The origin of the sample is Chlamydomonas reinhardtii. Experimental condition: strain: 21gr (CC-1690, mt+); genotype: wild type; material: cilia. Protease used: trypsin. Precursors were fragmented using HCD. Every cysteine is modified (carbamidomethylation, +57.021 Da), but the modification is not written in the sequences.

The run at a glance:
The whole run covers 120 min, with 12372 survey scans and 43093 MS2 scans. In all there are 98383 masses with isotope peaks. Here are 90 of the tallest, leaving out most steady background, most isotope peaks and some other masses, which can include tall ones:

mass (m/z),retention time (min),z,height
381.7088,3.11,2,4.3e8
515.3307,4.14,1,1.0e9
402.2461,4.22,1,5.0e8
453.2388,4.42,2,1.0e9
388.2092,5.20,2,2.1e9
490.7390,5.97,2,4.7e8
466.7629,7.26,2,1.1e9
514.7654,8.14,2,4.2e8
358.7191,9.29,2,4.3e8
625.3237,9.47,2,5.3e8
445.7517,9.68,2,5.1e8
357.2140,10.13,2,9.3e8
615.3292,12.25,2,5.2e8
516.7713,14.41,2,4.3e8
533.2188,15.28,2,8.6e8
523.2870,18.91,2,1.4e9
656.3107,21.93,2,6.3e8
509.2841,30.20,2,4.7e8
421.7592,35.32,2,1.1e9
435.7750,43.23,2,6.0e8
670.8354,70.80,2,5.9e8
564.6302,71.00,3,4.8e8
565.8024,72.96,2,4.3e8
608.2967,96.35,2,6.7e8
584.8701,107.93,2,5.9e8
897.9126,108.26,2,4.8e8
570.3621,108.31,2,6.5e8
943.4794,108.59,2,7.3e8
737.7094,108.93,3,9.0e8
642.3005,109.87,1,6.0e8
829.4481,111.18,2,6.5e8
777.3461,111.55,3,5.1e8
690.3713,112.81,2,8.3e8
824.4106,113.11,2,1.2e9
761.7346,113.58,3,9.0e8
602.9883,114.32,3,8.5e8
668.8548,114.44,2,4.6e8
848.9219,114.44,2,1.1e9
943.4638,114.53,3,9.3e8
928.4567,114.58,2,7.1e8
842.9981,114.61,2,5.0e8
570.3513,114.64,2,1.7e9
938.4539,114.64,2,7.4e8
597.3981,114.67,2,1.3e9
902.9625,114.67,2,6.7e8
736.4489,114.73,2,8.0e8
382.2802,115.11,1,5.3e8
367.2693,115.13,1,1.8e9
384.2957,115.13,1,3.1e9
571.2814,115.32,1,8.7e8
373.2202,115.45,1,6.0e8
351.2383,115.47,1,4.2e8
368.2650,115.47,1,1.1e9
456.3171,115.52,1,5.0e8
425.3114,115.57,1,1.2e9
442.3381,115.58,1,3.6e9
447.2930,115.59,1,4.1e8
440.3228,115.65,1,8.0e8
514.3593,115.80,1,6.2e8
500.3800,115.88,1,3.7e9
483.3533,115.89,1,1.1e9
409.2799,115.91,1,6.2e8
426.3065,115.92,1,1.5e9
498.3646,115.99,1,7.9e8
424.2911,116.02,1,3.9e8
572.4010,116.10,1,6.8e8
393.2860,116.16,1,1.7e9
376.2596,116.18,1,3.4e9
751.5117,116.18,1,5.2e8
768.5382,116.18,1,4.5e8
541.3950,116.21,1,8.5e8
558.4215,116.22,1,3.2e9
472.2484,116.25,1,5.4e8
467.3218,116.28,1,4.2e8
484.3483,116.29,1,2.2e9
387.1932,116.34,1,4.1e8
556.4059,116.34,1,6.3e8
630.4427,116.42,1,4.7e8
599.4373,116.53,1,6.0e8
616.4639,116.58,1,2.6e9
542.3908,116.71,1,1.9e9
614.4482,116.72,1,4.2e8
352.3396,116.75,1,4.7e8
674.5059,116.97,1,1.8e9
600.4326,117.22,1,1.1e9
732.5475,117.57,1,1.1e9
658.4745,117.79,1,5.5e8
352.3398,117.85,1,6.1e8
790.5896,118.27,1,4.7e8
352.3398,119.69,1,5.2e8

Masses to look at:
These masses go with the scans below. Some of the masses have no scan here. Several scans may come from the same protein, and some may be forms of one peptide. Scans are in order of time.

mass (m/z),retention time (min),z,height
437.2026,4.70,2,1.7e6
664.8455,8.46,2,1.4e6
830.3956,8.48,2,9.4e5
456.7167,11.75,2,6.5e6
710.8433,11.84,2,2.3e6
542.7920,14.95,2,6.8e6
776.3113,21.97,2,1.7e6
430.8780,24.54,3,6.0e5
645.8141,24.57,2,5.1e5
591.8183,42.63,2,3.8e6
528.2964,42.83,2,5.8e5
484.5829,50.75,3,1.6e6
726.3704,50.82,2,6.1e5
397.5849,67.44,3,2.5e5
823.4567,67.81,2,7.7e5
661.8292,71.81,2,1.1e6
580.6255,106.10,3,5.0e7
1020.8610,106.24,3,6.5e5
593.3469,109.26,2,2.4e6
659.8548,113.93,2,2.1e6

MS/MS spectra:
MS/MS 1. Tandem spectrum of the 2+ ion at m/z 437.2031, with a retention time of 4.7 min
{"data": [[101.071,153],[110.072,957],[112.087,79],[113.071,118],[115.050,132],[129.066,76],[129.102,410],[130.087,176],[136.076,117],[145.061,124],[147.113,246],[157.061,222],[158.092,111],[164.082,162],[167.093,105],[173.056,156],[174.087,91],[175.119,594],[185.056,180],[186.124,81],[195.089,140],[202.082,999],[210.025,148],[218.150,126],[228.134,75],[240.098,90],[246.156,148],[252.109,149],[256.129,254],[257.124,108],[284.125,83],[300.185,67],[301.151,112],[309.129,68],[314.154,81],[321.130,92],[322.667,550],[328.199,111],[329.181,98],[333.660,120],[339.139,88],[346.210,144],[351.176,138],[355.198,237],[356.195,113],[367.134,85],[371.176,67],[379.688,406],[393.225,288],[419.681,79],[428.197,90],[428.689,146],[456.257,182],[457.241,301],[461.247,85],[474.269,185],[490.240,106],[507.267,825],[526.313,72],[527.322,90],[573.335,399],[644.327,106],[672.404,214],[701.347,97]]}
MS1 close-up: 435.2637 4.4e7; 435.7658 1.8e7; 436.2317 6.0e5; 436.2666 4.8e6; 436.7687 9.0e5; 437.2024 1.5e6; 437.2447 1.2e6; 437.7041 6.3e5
Fragment ions: y1+ (175.119); y2+ (246.156); y3+ (393.225); y4+ (507.267); y5+ (644.327); y5++ (322.667); y6+ (701.347); y6++ (351.176); y7++ (379.688); b2+ (173.056); b4+ (367.134); y1-NH3+ (158.092); y4-NH3+ (490.240); y5-NH3++ (314.154); y7-NH3++ (371.176); a2+ (145.061); a3+ (202.082); a4+ (339.139); parent-H2O++ (428.197); parent-NH3++ (428.689); GG internal (115.050); GH-CO internal (167.093); GH internal (195.089); HN internal (252.109); GHN internal (309.129); imm. H (110.072); imm. R-NH3 (112.087)
Assignment: N[Deamidated]GGHNFAR (confidence 0.99)
Source protein: Uncharacterized protein (CHLRE_15g640000v5, A0A2K3CWN0)

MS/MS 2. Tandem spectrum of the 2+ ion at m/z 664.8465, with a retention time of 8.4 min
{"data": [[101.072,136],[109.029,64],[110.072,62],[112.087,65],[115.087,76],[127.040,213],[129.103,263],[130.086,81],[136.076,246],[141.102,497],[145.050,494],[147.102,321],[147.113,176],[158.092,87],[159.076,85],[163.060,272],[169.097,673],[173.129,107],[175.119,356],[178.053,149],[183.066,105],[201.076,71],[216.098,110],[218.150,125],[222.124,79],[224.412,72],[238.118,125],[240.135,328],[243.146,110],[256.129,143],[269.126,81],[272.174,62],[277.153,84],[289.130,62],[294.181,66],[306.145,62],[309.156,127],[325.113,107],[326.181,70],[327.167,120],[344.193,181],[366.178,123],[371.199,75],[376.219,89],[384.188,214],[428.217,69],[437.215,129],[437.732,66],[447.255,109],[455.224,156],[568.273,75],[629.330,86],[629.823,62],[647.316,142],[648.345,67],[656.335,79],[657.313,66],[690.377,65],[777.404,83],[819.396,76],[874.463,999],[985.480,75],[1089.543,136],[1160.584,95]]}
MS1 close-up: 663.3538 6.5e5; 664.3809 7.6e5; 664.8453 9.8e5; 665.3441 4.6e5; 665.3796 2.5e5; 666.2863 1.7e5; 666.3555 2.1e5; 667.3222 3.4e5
Fragment ions: y1+ (147.113); y2+ (218.150); y4+ (376.219); y5+ (447.255); y8+ (690.377); y9+ (777.404); y10+ (874.463); y10++ (437.732); y12+ (1089.543); y13+ (1160.584); y14++ (629.330); b2+ (169.097); b3+ (240.135); b4+ (327.167); b5+ (455.224); y1-H2O+ (129.103); y1-NH3+ (130.086); y11-NH3+ (985.480); b3-H2O+ (222.124); b4-H2O+ (309.156); b5-H2O+ (437.215); a2+ (141.102); parent-NH3++ (656.335); AS internal (159.076); SQ internal (216.098); PAS-H2O internal (238.118); PAS internal (256.129); PASQ internal (384.188); PASQPS internal (568.273); imm. Q (101.072)
Assignment: APASQPSTAAASAAK (confidence 0.99)
Source protein: Uncharacterized protein (CHLRE_12g486208v5, A0A2K3D2E8)

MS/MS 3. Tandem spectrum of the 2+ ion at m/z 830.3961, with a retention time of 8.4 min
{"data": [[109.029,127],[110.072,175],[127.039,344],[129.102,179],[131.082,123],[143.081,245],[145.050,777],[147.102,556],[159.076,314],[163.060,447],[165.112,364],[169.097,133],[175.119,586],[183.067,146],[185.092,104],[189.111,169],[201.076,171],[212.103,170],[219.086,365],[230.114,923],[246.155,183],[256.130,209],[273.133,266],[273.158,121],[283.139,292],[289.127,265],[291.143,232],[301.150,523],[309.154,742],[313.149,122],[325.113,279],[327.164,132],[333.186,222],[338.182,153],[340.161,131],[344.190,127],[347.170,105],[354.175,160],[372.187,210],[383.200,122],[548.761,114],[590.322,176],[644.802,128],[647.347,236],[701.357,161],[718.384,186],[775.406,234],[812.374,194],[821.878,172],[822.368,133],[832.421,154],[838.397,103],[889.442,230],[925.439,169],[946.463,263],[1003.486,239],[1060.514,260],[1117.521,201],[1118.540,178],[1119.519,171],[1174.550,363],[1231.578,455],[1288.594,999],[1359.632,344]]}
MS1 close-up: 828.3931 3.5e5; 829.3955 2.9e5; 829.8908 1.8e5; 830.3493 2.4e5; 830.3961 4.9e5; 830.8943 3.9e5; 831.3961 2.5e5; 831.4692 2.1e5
Fragment ions: y1+ (175.119); y2+ (246.155); y3+ (333.186); y6+ (590.322); y7+ (647.347); y8+ (718.384); y9+ (775.406); y10+ (832.421); y11+ (889.442); y12+ (946.463); y13+ (1003.486); y14+ (1060.514); y15+ (1117.521); y16+ (1174.550); y17+ (1231.578); y18+ (1288.594); y18++ (644.802); y19+ (1359.632); b2+ (159.076); b3+ (230.114); b4+ (301.150); b5+ (372.187); y8-NH3+ (701.357); b3-H2O+ (212.103); b4-H2O+ (283.139); b5-H2O+ (354.175); a2+ (131.082); a5+ (344.190); parent-NH3++ (821.878); AA internal (143.081)
Assignment: SAAAAGGGGGGGGGGAGGSLSAR (confidence 0.99)
Source protein: TOG domain-containing protein (CHLRE_06g278219v5, A0A2K3DP87)

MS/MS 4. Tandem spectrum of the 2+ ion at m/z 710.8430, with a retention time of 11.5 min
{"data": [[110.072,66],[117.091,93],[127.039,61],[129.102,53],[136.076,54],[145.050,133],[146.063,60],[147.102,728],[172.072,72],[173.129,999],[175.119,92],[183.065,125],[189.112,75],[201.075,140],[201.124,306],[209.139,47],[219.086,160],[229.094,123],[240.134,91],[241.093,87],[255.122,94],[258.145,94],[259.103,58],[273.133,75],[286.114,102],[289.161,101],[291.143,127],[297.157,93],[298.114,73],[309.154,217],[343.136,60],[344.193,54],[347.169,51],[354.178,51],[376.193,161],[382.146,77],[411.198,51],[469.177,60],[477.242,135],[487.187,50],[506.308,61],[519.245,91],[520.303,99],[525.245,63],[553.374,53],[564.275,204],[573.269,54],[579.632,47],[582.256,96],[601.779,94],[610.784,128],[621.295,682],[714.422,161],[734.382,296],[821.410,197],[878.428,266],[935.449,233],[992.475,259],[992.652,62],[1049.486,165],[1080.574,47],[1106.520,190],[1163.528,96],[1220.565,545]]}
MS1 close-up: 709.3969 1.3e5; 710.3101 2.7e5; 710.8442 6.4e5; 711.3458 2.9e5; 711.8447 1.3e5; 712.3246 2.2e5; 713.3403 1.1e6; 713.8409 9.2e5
Fragment ions: y1+ (175.119); y3+ (289.161); y4+ (376.193); y5+ (477.242); y6+ (564.275); y7+ (621.295); y8+ (734.382); y9+ (821.410); y10+ (878.428); y11+ (935.449); y12+ (992.475); y13+ (1049.486); y13++ (525.245); y14+ (1106.520); y15+ (1163.528); y16+ (1220.565); y16++ (610.784); b2+ (201.124); b3+ (258.145); y15-H2O++ (573.269); y16-H2O++ (601.779); b3-H2O+ (240.134); b4-H2O+ (297.157); b5-H2O+ (354.178); b6-H2O+ (411.198); b9-H2O+ (582.256); a2+ (173.129); GGG internal (172.072); GGGG internal (229.094); GGGS internal (259.103)
Assignment: SLGGGGGGGSLGSTSGGR (confidence 0.99)
Source protein: Uncharacterized protein (CHLRE_15g640000v5, A0A2K3CWN0)

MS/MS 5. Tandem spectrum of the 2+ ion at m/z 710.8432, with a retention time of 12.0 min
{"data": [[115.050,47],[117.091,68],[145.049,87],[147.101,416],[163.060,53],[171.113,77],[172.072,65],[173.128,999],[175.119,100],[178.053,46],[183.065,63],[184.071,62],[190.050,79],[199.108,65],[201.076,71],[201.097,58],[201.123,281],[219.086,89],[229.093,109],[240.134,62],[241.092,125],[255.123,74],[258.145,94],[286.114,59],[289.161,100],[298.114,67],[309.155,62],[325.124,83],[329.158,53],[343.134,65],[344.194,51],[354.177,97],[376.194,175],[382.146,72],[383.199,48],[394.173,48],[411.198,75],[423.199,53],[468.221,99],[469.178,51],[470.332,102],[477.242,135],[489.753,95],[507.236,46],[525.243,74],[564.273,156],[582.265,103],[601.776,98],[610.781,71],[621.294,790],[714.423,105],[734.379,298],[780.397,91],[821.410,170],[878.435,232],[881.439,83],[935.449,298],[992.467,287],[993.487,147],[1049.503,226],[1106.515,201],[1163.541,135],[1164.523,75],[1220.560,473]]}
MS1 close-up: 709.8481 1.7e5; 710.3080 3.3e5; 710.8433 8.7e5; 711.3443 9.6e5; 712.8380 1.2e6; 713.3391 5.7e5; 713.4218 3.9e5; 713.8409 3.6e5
The same precursor as scan 4. Shared peaks include that scan's y10+, y11+, y12+, y13+, y14+, y15+, y16+ and y16++.
Fragment ions: y1+ (175.119); y3+ (289.161); y4+ (376.194); y5+ (477.242); y6+ (564.273); y7+ (621.294); y8+ (734.379); y9+ (821.410); y10+ (878.435); y11+ (935.449); y12+ (992.467); y13+ (1049.503); y14+ (1106.515); y15+ (1163.541); y15++ (582.265); y16+ (1220.560); y16++ (610.781); b2+ (201.123); b3+ (258.145); y16-H2O++ (601.776); b3-H2O+ (240.134); b5-H2O+ (354.177); b6-H2O+ (411.198); b7-H2O+ (468.221); a2+ (173.128); GG internal (115.050); LG internal (171.113); GGG internal (172.072); GGGG internal (229.093)
Assignment: SLGGGGGGGSLGSTSGGR (confidence 0.99)
Source protein: Uncharacterized protein (CHLRE_15g640000v5, A0A2K3CWN0)

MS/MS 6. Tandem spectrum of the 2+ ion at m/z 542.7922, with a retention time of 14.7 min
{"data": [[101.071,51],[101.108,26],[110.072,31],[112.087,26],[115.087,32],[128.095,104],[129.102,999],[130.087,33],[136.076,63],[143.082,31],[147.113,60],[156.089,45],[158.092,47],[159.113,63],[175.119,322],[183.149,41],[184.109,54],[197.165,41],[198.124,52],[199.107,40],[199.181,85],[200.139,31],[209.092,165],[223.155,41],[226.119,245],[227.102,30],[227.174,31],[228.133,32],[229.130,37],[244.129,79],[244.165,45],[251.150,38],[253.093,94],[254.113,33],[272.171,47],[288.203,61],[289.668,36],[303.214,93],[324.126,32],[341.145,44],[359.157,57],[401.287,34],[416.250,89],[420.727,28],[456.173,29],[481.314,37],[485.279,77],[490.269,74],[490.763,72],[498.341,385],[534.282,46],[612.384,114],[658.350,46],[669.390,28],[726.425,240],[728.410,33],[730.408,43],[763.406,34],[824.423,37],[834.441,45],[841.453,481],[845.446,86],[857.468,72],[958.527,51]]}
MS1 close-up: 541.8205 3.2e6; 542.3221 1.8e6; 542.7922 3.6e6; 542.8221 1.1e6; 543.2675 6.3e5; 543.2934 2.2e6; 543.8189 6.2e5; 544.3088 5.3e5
Fragment ions: y1+ (175.119); y2+ (288.203); y3+ (401.287); y4+ (498.341); y5+ (612.384); y6+ (726.425); y7+ (841.453); y8++ (485.279); b2+ (244.129); b3+ (359.157); y1-NH3+ (158.092); y4-NH3+ (481.314); y7-NH3+ (824.423); b2-H2O+ (226.119); b2-NH3+ (227.102); b3-H2O+ (341.145); b4-NH3+ (456.173); parent-NH3++ (534.282); LL-CO internal (199.181); LL internal (227.174); imm. K (101.108); imm. R-NH3 (112.087)
Assignment: DKDNNPLLR (confidence 0.99)
Source protein: Uncharacterized protein (CHLRE_12g486208v5, A0A2K3D2E8)

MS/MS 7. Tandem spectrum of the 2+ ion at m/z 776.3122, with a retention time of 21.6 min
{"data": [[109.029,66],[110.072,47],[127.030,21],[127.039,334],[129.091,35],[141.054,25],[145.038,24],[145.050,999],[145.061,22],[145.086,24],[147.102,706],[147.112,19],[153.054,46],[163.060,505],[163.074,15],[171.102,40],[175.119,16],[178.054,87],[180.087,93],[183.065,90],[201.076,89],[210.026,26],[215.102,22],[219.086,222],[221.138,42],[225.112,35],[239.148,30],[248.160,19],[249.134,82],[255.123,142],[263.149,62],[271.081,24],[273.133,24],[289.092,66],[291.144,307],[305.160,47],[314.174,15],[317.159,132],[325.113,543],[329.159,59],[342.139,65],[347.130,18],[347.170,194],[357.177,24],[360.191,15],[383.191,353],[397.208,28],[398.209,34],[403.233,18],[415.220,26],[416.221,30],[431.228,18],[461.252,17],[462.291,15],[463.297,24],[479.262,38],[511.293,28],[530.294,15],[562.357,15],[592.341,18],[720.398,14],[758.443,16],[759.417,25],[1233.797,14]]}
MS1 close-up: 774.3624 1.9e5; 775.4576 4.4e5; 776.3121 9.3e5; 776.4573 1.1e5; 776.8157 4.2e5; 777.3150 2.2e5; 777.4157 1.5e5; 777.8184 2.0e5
Fragment ions: none made
Assignment: unassigned

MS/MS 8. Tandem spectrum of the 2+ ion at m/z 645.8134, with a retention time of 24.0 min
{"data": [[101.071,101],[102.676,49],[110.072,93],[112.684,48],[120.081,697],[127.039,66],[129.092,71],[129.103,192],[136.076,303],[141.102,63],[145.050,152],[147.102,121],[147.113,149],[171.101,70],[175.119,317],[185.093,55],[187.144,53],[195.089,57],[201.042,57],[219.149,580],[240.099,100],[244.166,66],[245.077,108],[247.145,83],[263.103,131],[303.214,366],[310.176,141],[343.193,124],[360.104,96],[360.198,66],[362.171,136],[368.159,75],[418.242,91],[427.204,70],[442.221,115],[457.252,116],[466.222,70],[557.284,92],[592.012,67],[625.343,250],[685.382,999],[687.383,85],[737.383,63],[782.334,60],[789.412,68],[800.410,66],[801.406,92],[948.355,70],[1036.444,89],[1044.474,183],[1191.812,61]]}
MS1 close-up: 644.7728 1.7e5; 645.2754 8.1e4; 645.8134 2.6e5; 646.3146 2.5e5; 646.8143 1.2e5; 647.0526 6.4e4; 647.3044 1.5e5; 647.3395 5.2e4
Fragment ions: y1+ (147.113); y2+ (244.166); y6+ (685.382); y6++ (343.193); y7+ (800.410); y9+ (1044.474); b2+ (247.145); b3+ (362.171); y1-H2O+ (129.103); a2+ (219.149); DE internal (245.077); FD internal (263.103); DED internal (360.104); PGMR internal (442.221); imm. F (120.081)
Assignment: VFDEDPGMRPK (confidence 0.99)
Source protein: Uncharacterized protein (CHLRE_15g640000v5, A0A2K3CWN0)

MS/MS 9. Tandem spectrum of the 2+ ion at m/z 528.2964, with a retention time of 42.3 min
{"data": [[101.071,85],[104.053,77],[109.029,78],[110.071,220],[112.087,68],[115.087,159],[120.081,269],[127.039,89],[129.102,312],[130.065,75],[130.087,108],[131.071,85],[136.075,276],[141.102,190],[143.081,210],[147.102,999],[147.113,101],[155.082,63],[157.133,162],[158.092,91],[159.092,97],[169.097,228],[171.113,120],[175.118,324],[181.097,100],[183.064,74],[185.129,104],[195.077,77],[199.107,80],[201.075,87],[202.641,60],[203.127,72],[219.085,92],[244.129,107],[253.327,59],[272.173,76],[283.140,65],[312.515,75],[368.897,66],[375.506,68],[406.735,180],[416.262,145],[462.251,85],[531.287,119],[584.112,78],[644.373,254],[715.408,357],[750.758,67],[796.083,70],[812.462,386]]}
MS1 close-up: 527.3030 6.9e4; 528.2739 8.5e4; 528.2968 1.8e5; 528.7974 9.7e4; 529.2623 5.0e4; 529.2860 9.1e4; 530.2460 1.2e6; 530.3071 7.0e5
Fragment ions: y1+ (175.118); y3+ (416.262); y4+ (531.287); y5+ (644.373); y6+ (715.408); y7+ (812.462); y7++ (406.735); b2+ (143.081); b3+ (244.129); y1-NH3+ (158.092); a2+ (115.087); imm. Q (101.071); imm. R-NH3 (112.087)
Assignment: AATPAIDQLR (confidence 0.99)
Source protein: TOG domain-containing protein (CHLRE_06g278219v5, A0A2K3DP87)

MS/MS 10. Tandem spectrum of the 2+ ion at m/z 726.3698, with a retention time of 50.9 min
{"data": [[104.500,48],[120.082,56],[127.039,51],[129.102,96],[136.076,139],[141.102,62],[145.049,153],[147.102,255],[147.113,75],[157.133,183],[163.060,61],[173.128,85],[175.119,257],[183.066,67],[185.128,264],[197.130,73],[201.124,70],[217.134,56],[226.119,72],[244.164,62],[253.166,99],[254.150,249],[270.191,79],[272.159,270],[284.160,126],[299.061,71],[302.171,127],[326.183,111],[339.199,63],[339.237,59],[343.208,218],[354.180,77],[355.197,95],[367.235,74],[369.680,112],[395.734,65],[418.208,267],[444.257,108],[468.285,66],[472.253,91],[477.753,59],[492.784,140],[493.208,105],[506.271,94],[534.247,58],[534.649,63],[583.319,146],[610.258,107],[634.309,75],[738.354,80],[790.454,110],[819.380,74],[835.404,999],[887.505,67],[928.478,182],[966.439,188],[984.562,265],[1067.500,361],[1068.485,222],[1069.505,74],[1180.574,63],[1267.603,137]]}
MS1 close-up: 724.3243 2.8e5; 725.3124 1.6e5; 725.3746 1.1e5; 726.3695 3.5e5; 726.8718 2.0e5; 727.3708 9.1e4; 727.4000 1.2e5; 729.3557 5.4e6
Fragment ions: y1+ (175.119); y3+ (343.208); y4+ (472.253); y6+ (738.354); y6++ (369.680); y7+ (835.404); y7++ (418.208); y8+ (966.439); y9+ (1067.500); y9++ (534.247); y10+ (1180.574); y11+ (1267.603); y11++ (634.309); b2+ (185.128); b3+ (272.159); y3-NH3+ (326.183); b3-H2O+ (254.150); b4-H2O+ (367.235); b5-H2O+ (468.285); a2+ (157.133); a3+ (244.164); SI-CO internal (173.128); SI internal (201.124); SIT-H2O internal (284.160); SIT internal (302.171)
Assignment: IASITMPHEEPAR (confidence 0.99)
Source protein: Uncharacterized protein (CHLRE_12g486208v5, A0A2K3D2E8)

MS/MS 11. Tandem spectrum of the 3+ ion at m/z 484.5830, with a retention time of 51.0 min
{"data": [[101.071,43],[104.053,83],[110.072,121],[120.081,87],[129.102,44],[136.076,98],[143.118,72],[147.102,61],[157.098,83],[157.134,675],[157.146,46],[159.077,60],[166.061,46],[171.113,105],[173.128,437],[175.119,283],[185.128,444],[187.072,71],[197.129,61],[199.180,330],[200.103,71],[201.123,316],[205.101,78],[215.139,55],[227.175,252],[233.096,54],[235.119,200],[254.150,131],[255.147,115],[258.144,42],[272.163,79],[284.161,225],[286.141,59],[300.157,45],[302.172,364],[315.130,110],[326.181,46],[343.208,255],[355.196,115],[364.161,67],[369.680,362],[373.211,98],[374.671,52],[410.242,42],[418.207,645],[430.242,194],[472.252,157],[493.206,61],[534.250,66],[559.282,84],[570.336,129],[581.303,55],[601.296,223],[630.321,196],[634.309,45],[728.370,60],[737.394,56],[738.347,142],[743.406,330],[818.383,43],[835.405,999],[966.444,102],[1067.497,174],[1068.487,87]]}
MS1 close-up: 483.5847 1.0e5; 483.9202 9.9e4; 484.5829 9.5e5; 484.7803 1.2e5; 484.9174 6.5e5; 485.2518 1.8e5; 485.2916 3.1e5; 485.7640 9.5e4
The same neutral mass as scan 10, in a different charge state and at about the same time. The peaks in common include that scan's y6+, y6++, y7+, y7++, y8+, y9+, y9++ and y11++.
Fragment ions: y1+ (175.119); y3+ (343.208); y4+ (472.252); y5+ (601.296); y6+ (738.347); y6++ (369.680); y7+ (835.405); y7++ (418.207); y8+ (966.444); y9+ (1067.497); y9++ (534.250); y11++ (634.309); b2+ (185.128); b3+ (272.163); y3-NH3+ (326.181); y7-NH3+ (818.383); b3-H2O+ (254.150); a2+ (157.134); AS internal (159.077); SI-CO internal (173.128); IT-H2O internal (197.129); SI internal (201.123); TM-CO internal (205.101); IT internal (215.139); TM internal (233.096); PH internal (235.119); SIT-H2O internal (284.161); SIT internal (302.172); PHE internal (364.161); ASIT internal (373.211); PHEE internal (493.206); imm. M (104.053); imm. H (110.072)
Assignment: IASITMPHEEPAR (confidence 0.99)
Source protein: Uncharacterized protein (CHLRE_12g486208v5, A0A2K3D2E8)

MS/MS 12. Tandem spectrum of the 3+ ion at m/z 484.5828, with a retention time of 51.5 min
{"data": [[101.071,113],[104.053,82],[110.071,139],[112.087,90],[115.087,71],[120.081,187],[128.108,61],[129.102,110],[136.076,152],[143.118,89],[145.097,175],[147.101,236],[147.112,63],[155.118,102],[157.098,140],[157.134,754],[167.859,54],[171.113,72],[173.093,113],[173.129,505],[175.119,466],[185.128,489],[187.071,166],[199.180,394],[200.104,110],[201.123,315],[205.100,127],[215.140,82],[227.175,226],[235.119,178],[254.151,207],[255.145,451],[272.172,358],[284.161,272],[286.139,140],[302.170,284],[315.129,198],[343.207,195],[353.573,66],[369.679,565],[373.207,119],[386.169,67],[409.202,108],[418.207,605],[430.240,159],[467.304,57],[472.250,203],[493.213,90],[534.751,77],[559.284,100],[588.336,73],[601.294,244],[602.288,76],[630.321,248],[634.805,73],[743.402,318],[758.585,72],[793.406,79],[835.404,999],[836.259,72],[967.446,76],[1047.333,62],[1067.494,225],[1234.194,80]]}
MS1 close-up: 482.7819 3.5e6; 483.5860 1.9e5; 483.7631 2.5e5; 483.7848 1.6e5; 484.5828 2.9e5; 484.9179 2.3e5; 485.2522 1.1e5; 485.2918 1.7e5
Same precursor as scan 11. The peaks in common include scan 11's y1+, y3+, y4+, y5+, y6++, y7+, y7++ and y9+.
Fragment ions: y1+ (175.119); y3+ (343.207); y4+ (472.250); y5+ (601.294); y6++ (369.679); y7+ (835.404); y7++ (418.207); y9+ (1067.494); b2+ (185.128); y7-H2O++ (409.202); b3-H2O+ (254.151); a2+ (157.134); SI-CO internal (173.129); SI internal (201.123); IT internal (215.140); PH internal (235.119); SIT-H2O internal (284.161); SIT internal (302.170); ASIT internal (373.207); imm. M (104.053); imm. H (110.071); imm. R-NH3 (112.087)
Assignment: IASITMPHEEPAR (confidence 0.95)
Source protein: Uncharacterized protein (CHLRE_12g486208v5, A0A2K3D2E8)

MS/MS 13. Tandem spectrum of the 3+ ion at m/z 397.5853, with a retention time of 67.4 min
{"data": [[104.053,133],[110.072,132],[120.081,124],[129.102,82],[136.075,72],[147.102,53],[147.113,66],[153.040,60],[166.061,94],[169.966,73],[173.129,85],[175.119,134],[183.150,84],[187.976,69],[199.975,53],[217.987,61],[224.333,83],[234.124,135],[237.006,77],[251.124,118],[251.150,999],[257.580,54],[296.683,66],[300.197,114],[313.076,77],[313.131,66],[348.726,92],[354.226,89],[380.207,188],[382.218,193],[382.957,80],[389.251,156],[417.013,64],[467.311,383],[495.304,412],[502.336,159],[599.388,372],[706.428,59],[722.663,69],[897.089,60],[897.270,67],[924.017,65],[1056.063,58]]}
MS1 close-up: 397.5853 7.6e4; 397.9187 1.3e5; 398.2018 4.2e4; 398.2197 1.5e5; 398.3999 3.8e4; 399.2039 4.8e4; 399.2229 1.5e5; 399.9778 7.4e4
Fragment ions: y1+ (175.119); y3+ (389.251); y4+ (502.336); y5+ (599.388); y5++ (300.197); y6++ (348.726); b4+ (382.218); b5+ (495.304); b6++ (296.683); a4+ (354.226); a5+ (467.311)
Assignment: RPGALPPILTR (confidence 0.99)
Source protein: Uncharacterized protein (CHLRE_12g486208v5, A0A2K3D2E8)

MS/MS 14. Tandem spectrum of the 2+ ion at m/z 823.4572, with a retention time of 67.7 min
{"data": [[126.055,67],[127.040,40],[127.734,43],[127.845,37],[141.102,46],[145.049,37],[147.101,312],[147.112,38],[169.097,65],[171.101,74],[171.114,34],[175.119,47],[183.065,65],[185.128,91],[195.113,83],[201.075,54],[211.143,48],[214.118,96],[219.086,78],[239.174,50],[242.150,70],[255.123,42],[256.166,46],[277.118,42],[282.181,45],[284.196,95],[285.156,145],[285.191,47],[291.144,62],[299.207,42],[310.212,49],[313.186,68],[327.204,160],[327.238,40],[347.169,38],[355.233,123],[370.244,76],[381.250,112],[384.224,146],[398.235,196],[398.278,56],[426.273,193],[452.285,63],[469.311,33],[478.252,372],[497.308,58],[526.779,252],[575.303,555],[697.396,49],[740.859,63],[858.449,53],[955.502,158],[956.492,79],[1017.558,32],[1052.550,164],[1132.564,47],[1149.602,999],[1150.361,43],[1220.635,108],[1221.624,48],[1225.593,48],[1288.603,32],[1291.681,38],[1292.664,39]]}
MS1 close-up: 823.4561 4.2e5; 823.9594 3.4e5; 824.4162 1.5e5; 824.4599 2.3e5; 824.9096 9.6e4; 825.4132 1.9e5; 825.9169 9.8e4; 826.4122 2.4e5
Fragment ions: y1+ (175.119); y10+ (858.449); y11+ (955.502); y11++ (478.252); y12+ (1052.550); y12++ (526.779); y13+ (1149.602); y13++ (575.303); y14+ (1220.635); y15+ (1291.681); b2+ (185.128); b3+ (284.196); b4+ (355.233); b5+ (426.273); b6+ (497.308); y13-NH3+ (1132.564); a4+ (327.238); a5+ (398.278); a6+ (469.311); AP-CO internal (141.102); AP internal (169.097); VA internal (171.114); PP internal (195.113); AAA internal (214.118); VAA internal (242.150); VAAA internal (313.186)
Assignment: ALVAAAPPPPATSAAAGGR (confidence 0.99)
Source protein: Uncharacterized protein (CHLRE_15g640000v5, A0A2K3CWN0)

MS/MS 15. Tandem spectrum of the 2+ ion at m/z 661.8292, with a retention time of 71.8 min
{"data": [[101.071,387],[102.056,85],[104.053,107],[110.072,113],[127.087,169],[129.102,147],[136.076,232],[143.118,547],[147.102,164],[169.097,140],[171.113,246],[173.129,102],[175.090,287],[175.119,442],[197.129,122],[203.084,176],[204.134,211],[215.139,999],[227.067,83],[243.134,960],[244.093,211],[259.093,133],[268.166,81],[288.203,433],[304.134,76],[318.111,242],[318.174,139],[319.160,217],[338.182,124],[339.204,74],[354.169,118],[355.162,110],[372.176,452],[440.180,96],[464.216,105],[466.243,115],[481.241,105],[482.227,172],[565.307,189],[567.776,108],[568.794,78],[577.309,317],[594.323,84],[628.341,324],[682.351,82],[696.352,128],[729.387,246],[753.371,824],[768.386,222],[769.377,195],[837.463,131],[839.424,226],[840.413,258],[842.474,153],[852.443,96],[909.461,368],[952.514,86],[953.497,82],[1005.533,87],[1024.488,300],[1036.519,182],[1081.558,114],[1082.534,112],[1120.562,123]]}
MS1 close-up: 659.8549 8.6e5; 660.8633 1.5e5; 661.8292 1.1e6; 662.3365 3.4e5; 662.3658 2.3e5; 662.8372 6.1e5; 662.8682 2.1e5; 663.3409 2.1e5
Fragment ions: y1+ (175.119); y2+ (338.182); y3+ (466.243); y4+ (565.307); y5+ (696.352); y6+ (753.371); y7+ (852.443); y8+ (909.461); y9+ (1024.488); b2+ (171.113); y10-H2O++ (567.776); a2+ (143.118); imm. Q (101.071); imm. M (104.053); imm. Y (136.076)
Assignment: GLQDGVGMVQYR (confidence 0.99)
Source protein: Uncharacterized protein (CHLRE_15g640000v5, A0A2K3CWN0)
Looks chimeric with: LEELASSLYNGK (2+, m/z 662.34): y2+ (204.134); b2+ (243.134); b3+ (372.176); y4+ (481.241); y5+ (594.323); y7+ (768.386); y8+ (839.424); y9+ (952.514); y10+ (1081.558)

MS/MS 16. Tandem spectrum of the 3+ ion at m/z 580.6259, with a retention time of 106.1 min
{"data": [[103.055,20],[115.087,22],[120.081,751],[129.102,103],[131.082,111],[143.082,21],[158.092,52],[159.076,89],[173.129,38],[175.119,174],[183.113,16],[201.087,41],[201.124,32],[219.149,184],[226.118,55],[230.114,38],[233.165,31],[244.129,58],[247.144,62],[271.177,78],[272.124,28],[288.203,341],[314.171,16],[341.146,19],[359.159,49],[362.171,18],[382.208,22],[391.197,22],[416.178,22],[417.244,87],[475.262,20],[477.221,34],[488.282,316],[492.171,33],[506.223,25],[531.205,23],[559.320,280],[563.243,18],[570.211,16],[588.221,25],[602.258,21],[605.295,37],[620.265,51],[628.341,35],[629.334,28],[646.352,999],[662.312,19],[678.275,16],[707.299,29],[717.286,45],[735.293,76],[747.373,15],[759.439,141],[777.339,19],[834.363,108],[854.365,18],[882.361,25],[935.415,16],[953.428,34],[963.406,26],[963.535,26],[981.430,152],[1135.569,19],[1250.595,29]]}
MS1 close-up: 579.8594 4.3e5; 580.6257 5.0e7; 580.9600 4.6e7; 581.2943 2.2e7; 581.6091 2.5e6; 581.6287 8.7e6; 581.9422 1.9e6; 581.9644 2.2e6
Fragment ions: none made
Assignment: none found

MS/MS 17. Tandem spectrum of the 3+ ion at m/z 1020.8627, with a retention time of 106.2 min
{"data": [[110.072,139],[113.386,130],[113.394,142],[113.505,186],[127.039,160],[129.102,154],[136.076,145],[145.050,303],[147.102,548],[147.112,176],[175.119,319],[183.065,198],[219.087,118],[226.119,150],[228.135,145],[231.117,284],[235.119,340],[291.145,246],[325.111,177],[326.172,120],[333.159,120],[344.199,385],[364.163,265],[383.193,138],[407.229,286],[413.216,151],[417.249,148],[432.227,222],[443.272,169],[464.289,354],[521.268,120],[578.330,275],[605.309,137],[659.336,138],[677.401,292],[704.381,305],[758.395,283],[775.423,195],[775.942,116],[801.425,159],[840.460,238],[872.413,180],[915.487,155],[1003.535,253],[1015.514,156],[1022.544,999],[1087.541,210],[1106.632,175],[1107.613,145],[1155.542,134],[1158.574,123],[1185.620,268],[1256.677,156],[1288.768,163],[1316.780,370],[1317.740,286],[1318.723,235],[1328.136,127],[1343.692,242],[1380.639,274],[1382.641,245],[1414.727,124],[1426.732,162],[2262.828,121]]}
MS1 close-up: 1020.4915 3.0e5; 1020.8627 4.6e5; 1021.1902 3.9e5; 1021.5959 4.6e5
Fragment ions: y1+ (147.112); y3+ (407.229); y4+ (521.268); y10+ (1155.542); y12+ (1380.639); y15++ (872.413); b12+ (1106.632); b14+ (1316.780); b16++ (775.942); b17++ (840.460); y1-H2O+ (129.102); a14+ (1288.768); imm. H (110.072); imm. Y (136.076)
Assignment: RPVPAIAAATGTPLPHEPQPGDTTYNPYK at M+1 (confidence 0.90)
Source protein: Uncharacterized protein (CHLRE_15g640000v5, A0A2K3CWN0)

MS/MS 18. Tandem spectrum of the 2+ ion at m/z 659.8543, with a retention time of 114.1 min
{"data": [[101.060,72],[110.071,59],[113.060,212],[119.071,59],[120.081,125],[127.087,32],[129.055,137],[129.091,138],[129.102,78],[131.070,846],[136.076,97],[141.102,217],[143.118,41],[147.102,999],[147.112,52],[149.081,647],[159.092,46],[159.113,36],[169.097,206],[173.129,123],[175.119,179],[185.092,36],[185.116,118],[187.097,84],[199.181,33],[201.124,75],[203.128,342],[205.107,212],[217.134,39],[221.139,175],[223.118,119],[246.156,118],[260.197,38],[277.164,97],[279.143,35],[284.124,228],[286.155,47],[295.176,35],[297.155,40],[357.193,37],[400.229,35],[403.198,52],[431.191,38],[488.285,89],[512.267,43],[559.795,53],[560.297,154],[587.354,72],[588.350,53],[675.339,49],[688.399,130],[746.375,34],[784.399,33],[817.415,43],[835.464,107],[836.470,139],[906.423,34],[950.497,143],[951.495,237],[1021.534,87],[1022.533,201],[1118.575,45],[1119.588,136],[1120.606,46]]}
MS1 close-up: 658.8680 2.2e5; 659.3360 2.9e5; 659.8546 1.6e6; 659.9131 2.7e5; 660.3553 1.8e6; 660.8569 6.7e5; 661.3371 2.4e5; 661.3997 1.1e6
Fragment ions: y1+ (175.119); y4+ (488.285); y5+ (587.354); y6+ (688.399); y7+ (835.464); y8+ (950.497); y9+ (1021.534); y10+ (1118.575); y10++ (559.795); b2+ (201.124); y2-H2O+ (286.155); a2+ (173.129); imm. F (120.081)
Assignment: LSPADFTVALER (confidence 0.99)
Source protein: Uncharacterized protein (CHLRE_15g640000v5, A0A2K3CWN0)

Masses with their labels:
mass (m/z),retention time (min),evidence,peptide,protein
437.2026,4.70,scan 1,N[Deamidated]GGHNFAR,Uncharacterized protein (A0A2K3CWN0)
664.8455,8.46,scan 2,APASQPSTAAASAAK,Uncharacterized protein (A0A2K3D2E8)
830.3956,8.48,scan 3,SAAAAGGGGGGGGGGAGGSLSAR,TOG domain-containing protein (A0A2K3DP87)
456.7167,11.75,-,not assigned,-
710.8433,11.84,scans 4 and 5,SLGGGGGGGSLGSTSGGR,Uncharacterized protein (A0A2K3CWN0)
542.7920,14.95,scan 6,DKDNNPLLR,Uncharacterized protein (A0A2K3D2E8)
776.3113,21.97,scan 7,not assigned,-
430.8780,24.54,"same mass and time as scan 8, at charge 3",VFDEDPGMRPK,Uncharacterized protein (A0A2K3CWN0)
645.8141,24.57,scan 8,VFDEDPGMRPK,Uncharacterized protein (A0A2K3CWN0)
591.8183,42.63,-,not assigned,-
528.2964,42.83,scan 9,AATPAIDQLR,TOG domain-containing protein (A0A2K3DP87)
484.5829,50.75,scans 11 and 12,IASITMPHEEPAR,Uncharacterized protein (A0A2K3D2E8)
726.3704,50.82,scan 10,IASITMPHEEPAR,Uncharacterized protein (A0A2K3D2E8)
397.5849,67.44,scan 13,RPGALPPILTR,Uncharacterized protein (A0A2K3D2E8)
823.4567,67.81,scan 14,ALVAAAPPPPATSAAAGGR,Uncharacterized protein (A0A2K3CWN0)
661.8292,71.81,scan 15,GLQDGVGMVQYR,Uncharacterized protein (A0A2K3CWN0)
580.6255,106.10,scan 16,not assigned,-
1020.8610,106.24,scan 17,RPVPAIAAATGTPLPHEPQPGDTTYNPYK at M+1,Uncharacterized protein (A0A2K3CWN0)
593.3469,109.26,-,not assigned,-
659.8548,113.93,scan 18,LSPADFTVALER,Uncharacterized protein (A0A2K3CWN0)

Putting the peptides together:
- Scans 1, 4, 5, 8, 14, 15, 17 and 18: 7 peptides of Uncharacterized protein (CHLRE_15g640000v5, A0A2K3CWN0). These scans cover residues 67-77, 560-571, 596-607, 612-630, 717-734, 887-915 and 1012-1019 of its 1213 residues.
- Scans 2, 6, 10, 11, 12 and 13: 4 peptides of Uncharacterized protein (CHLRE_12g486208v5, A0A2K3D2E8). These scans cover residues 22-36, 161-171, 267-275 and 326-338 of its 373 residues.
- Scans 3 and 9: 2 peptides of TOG domain-containing protein (CHLRE_06g278219v5, A0A2K3DP87). These scans cover residues 943-952 and 1260-1282 of its 1560 residues.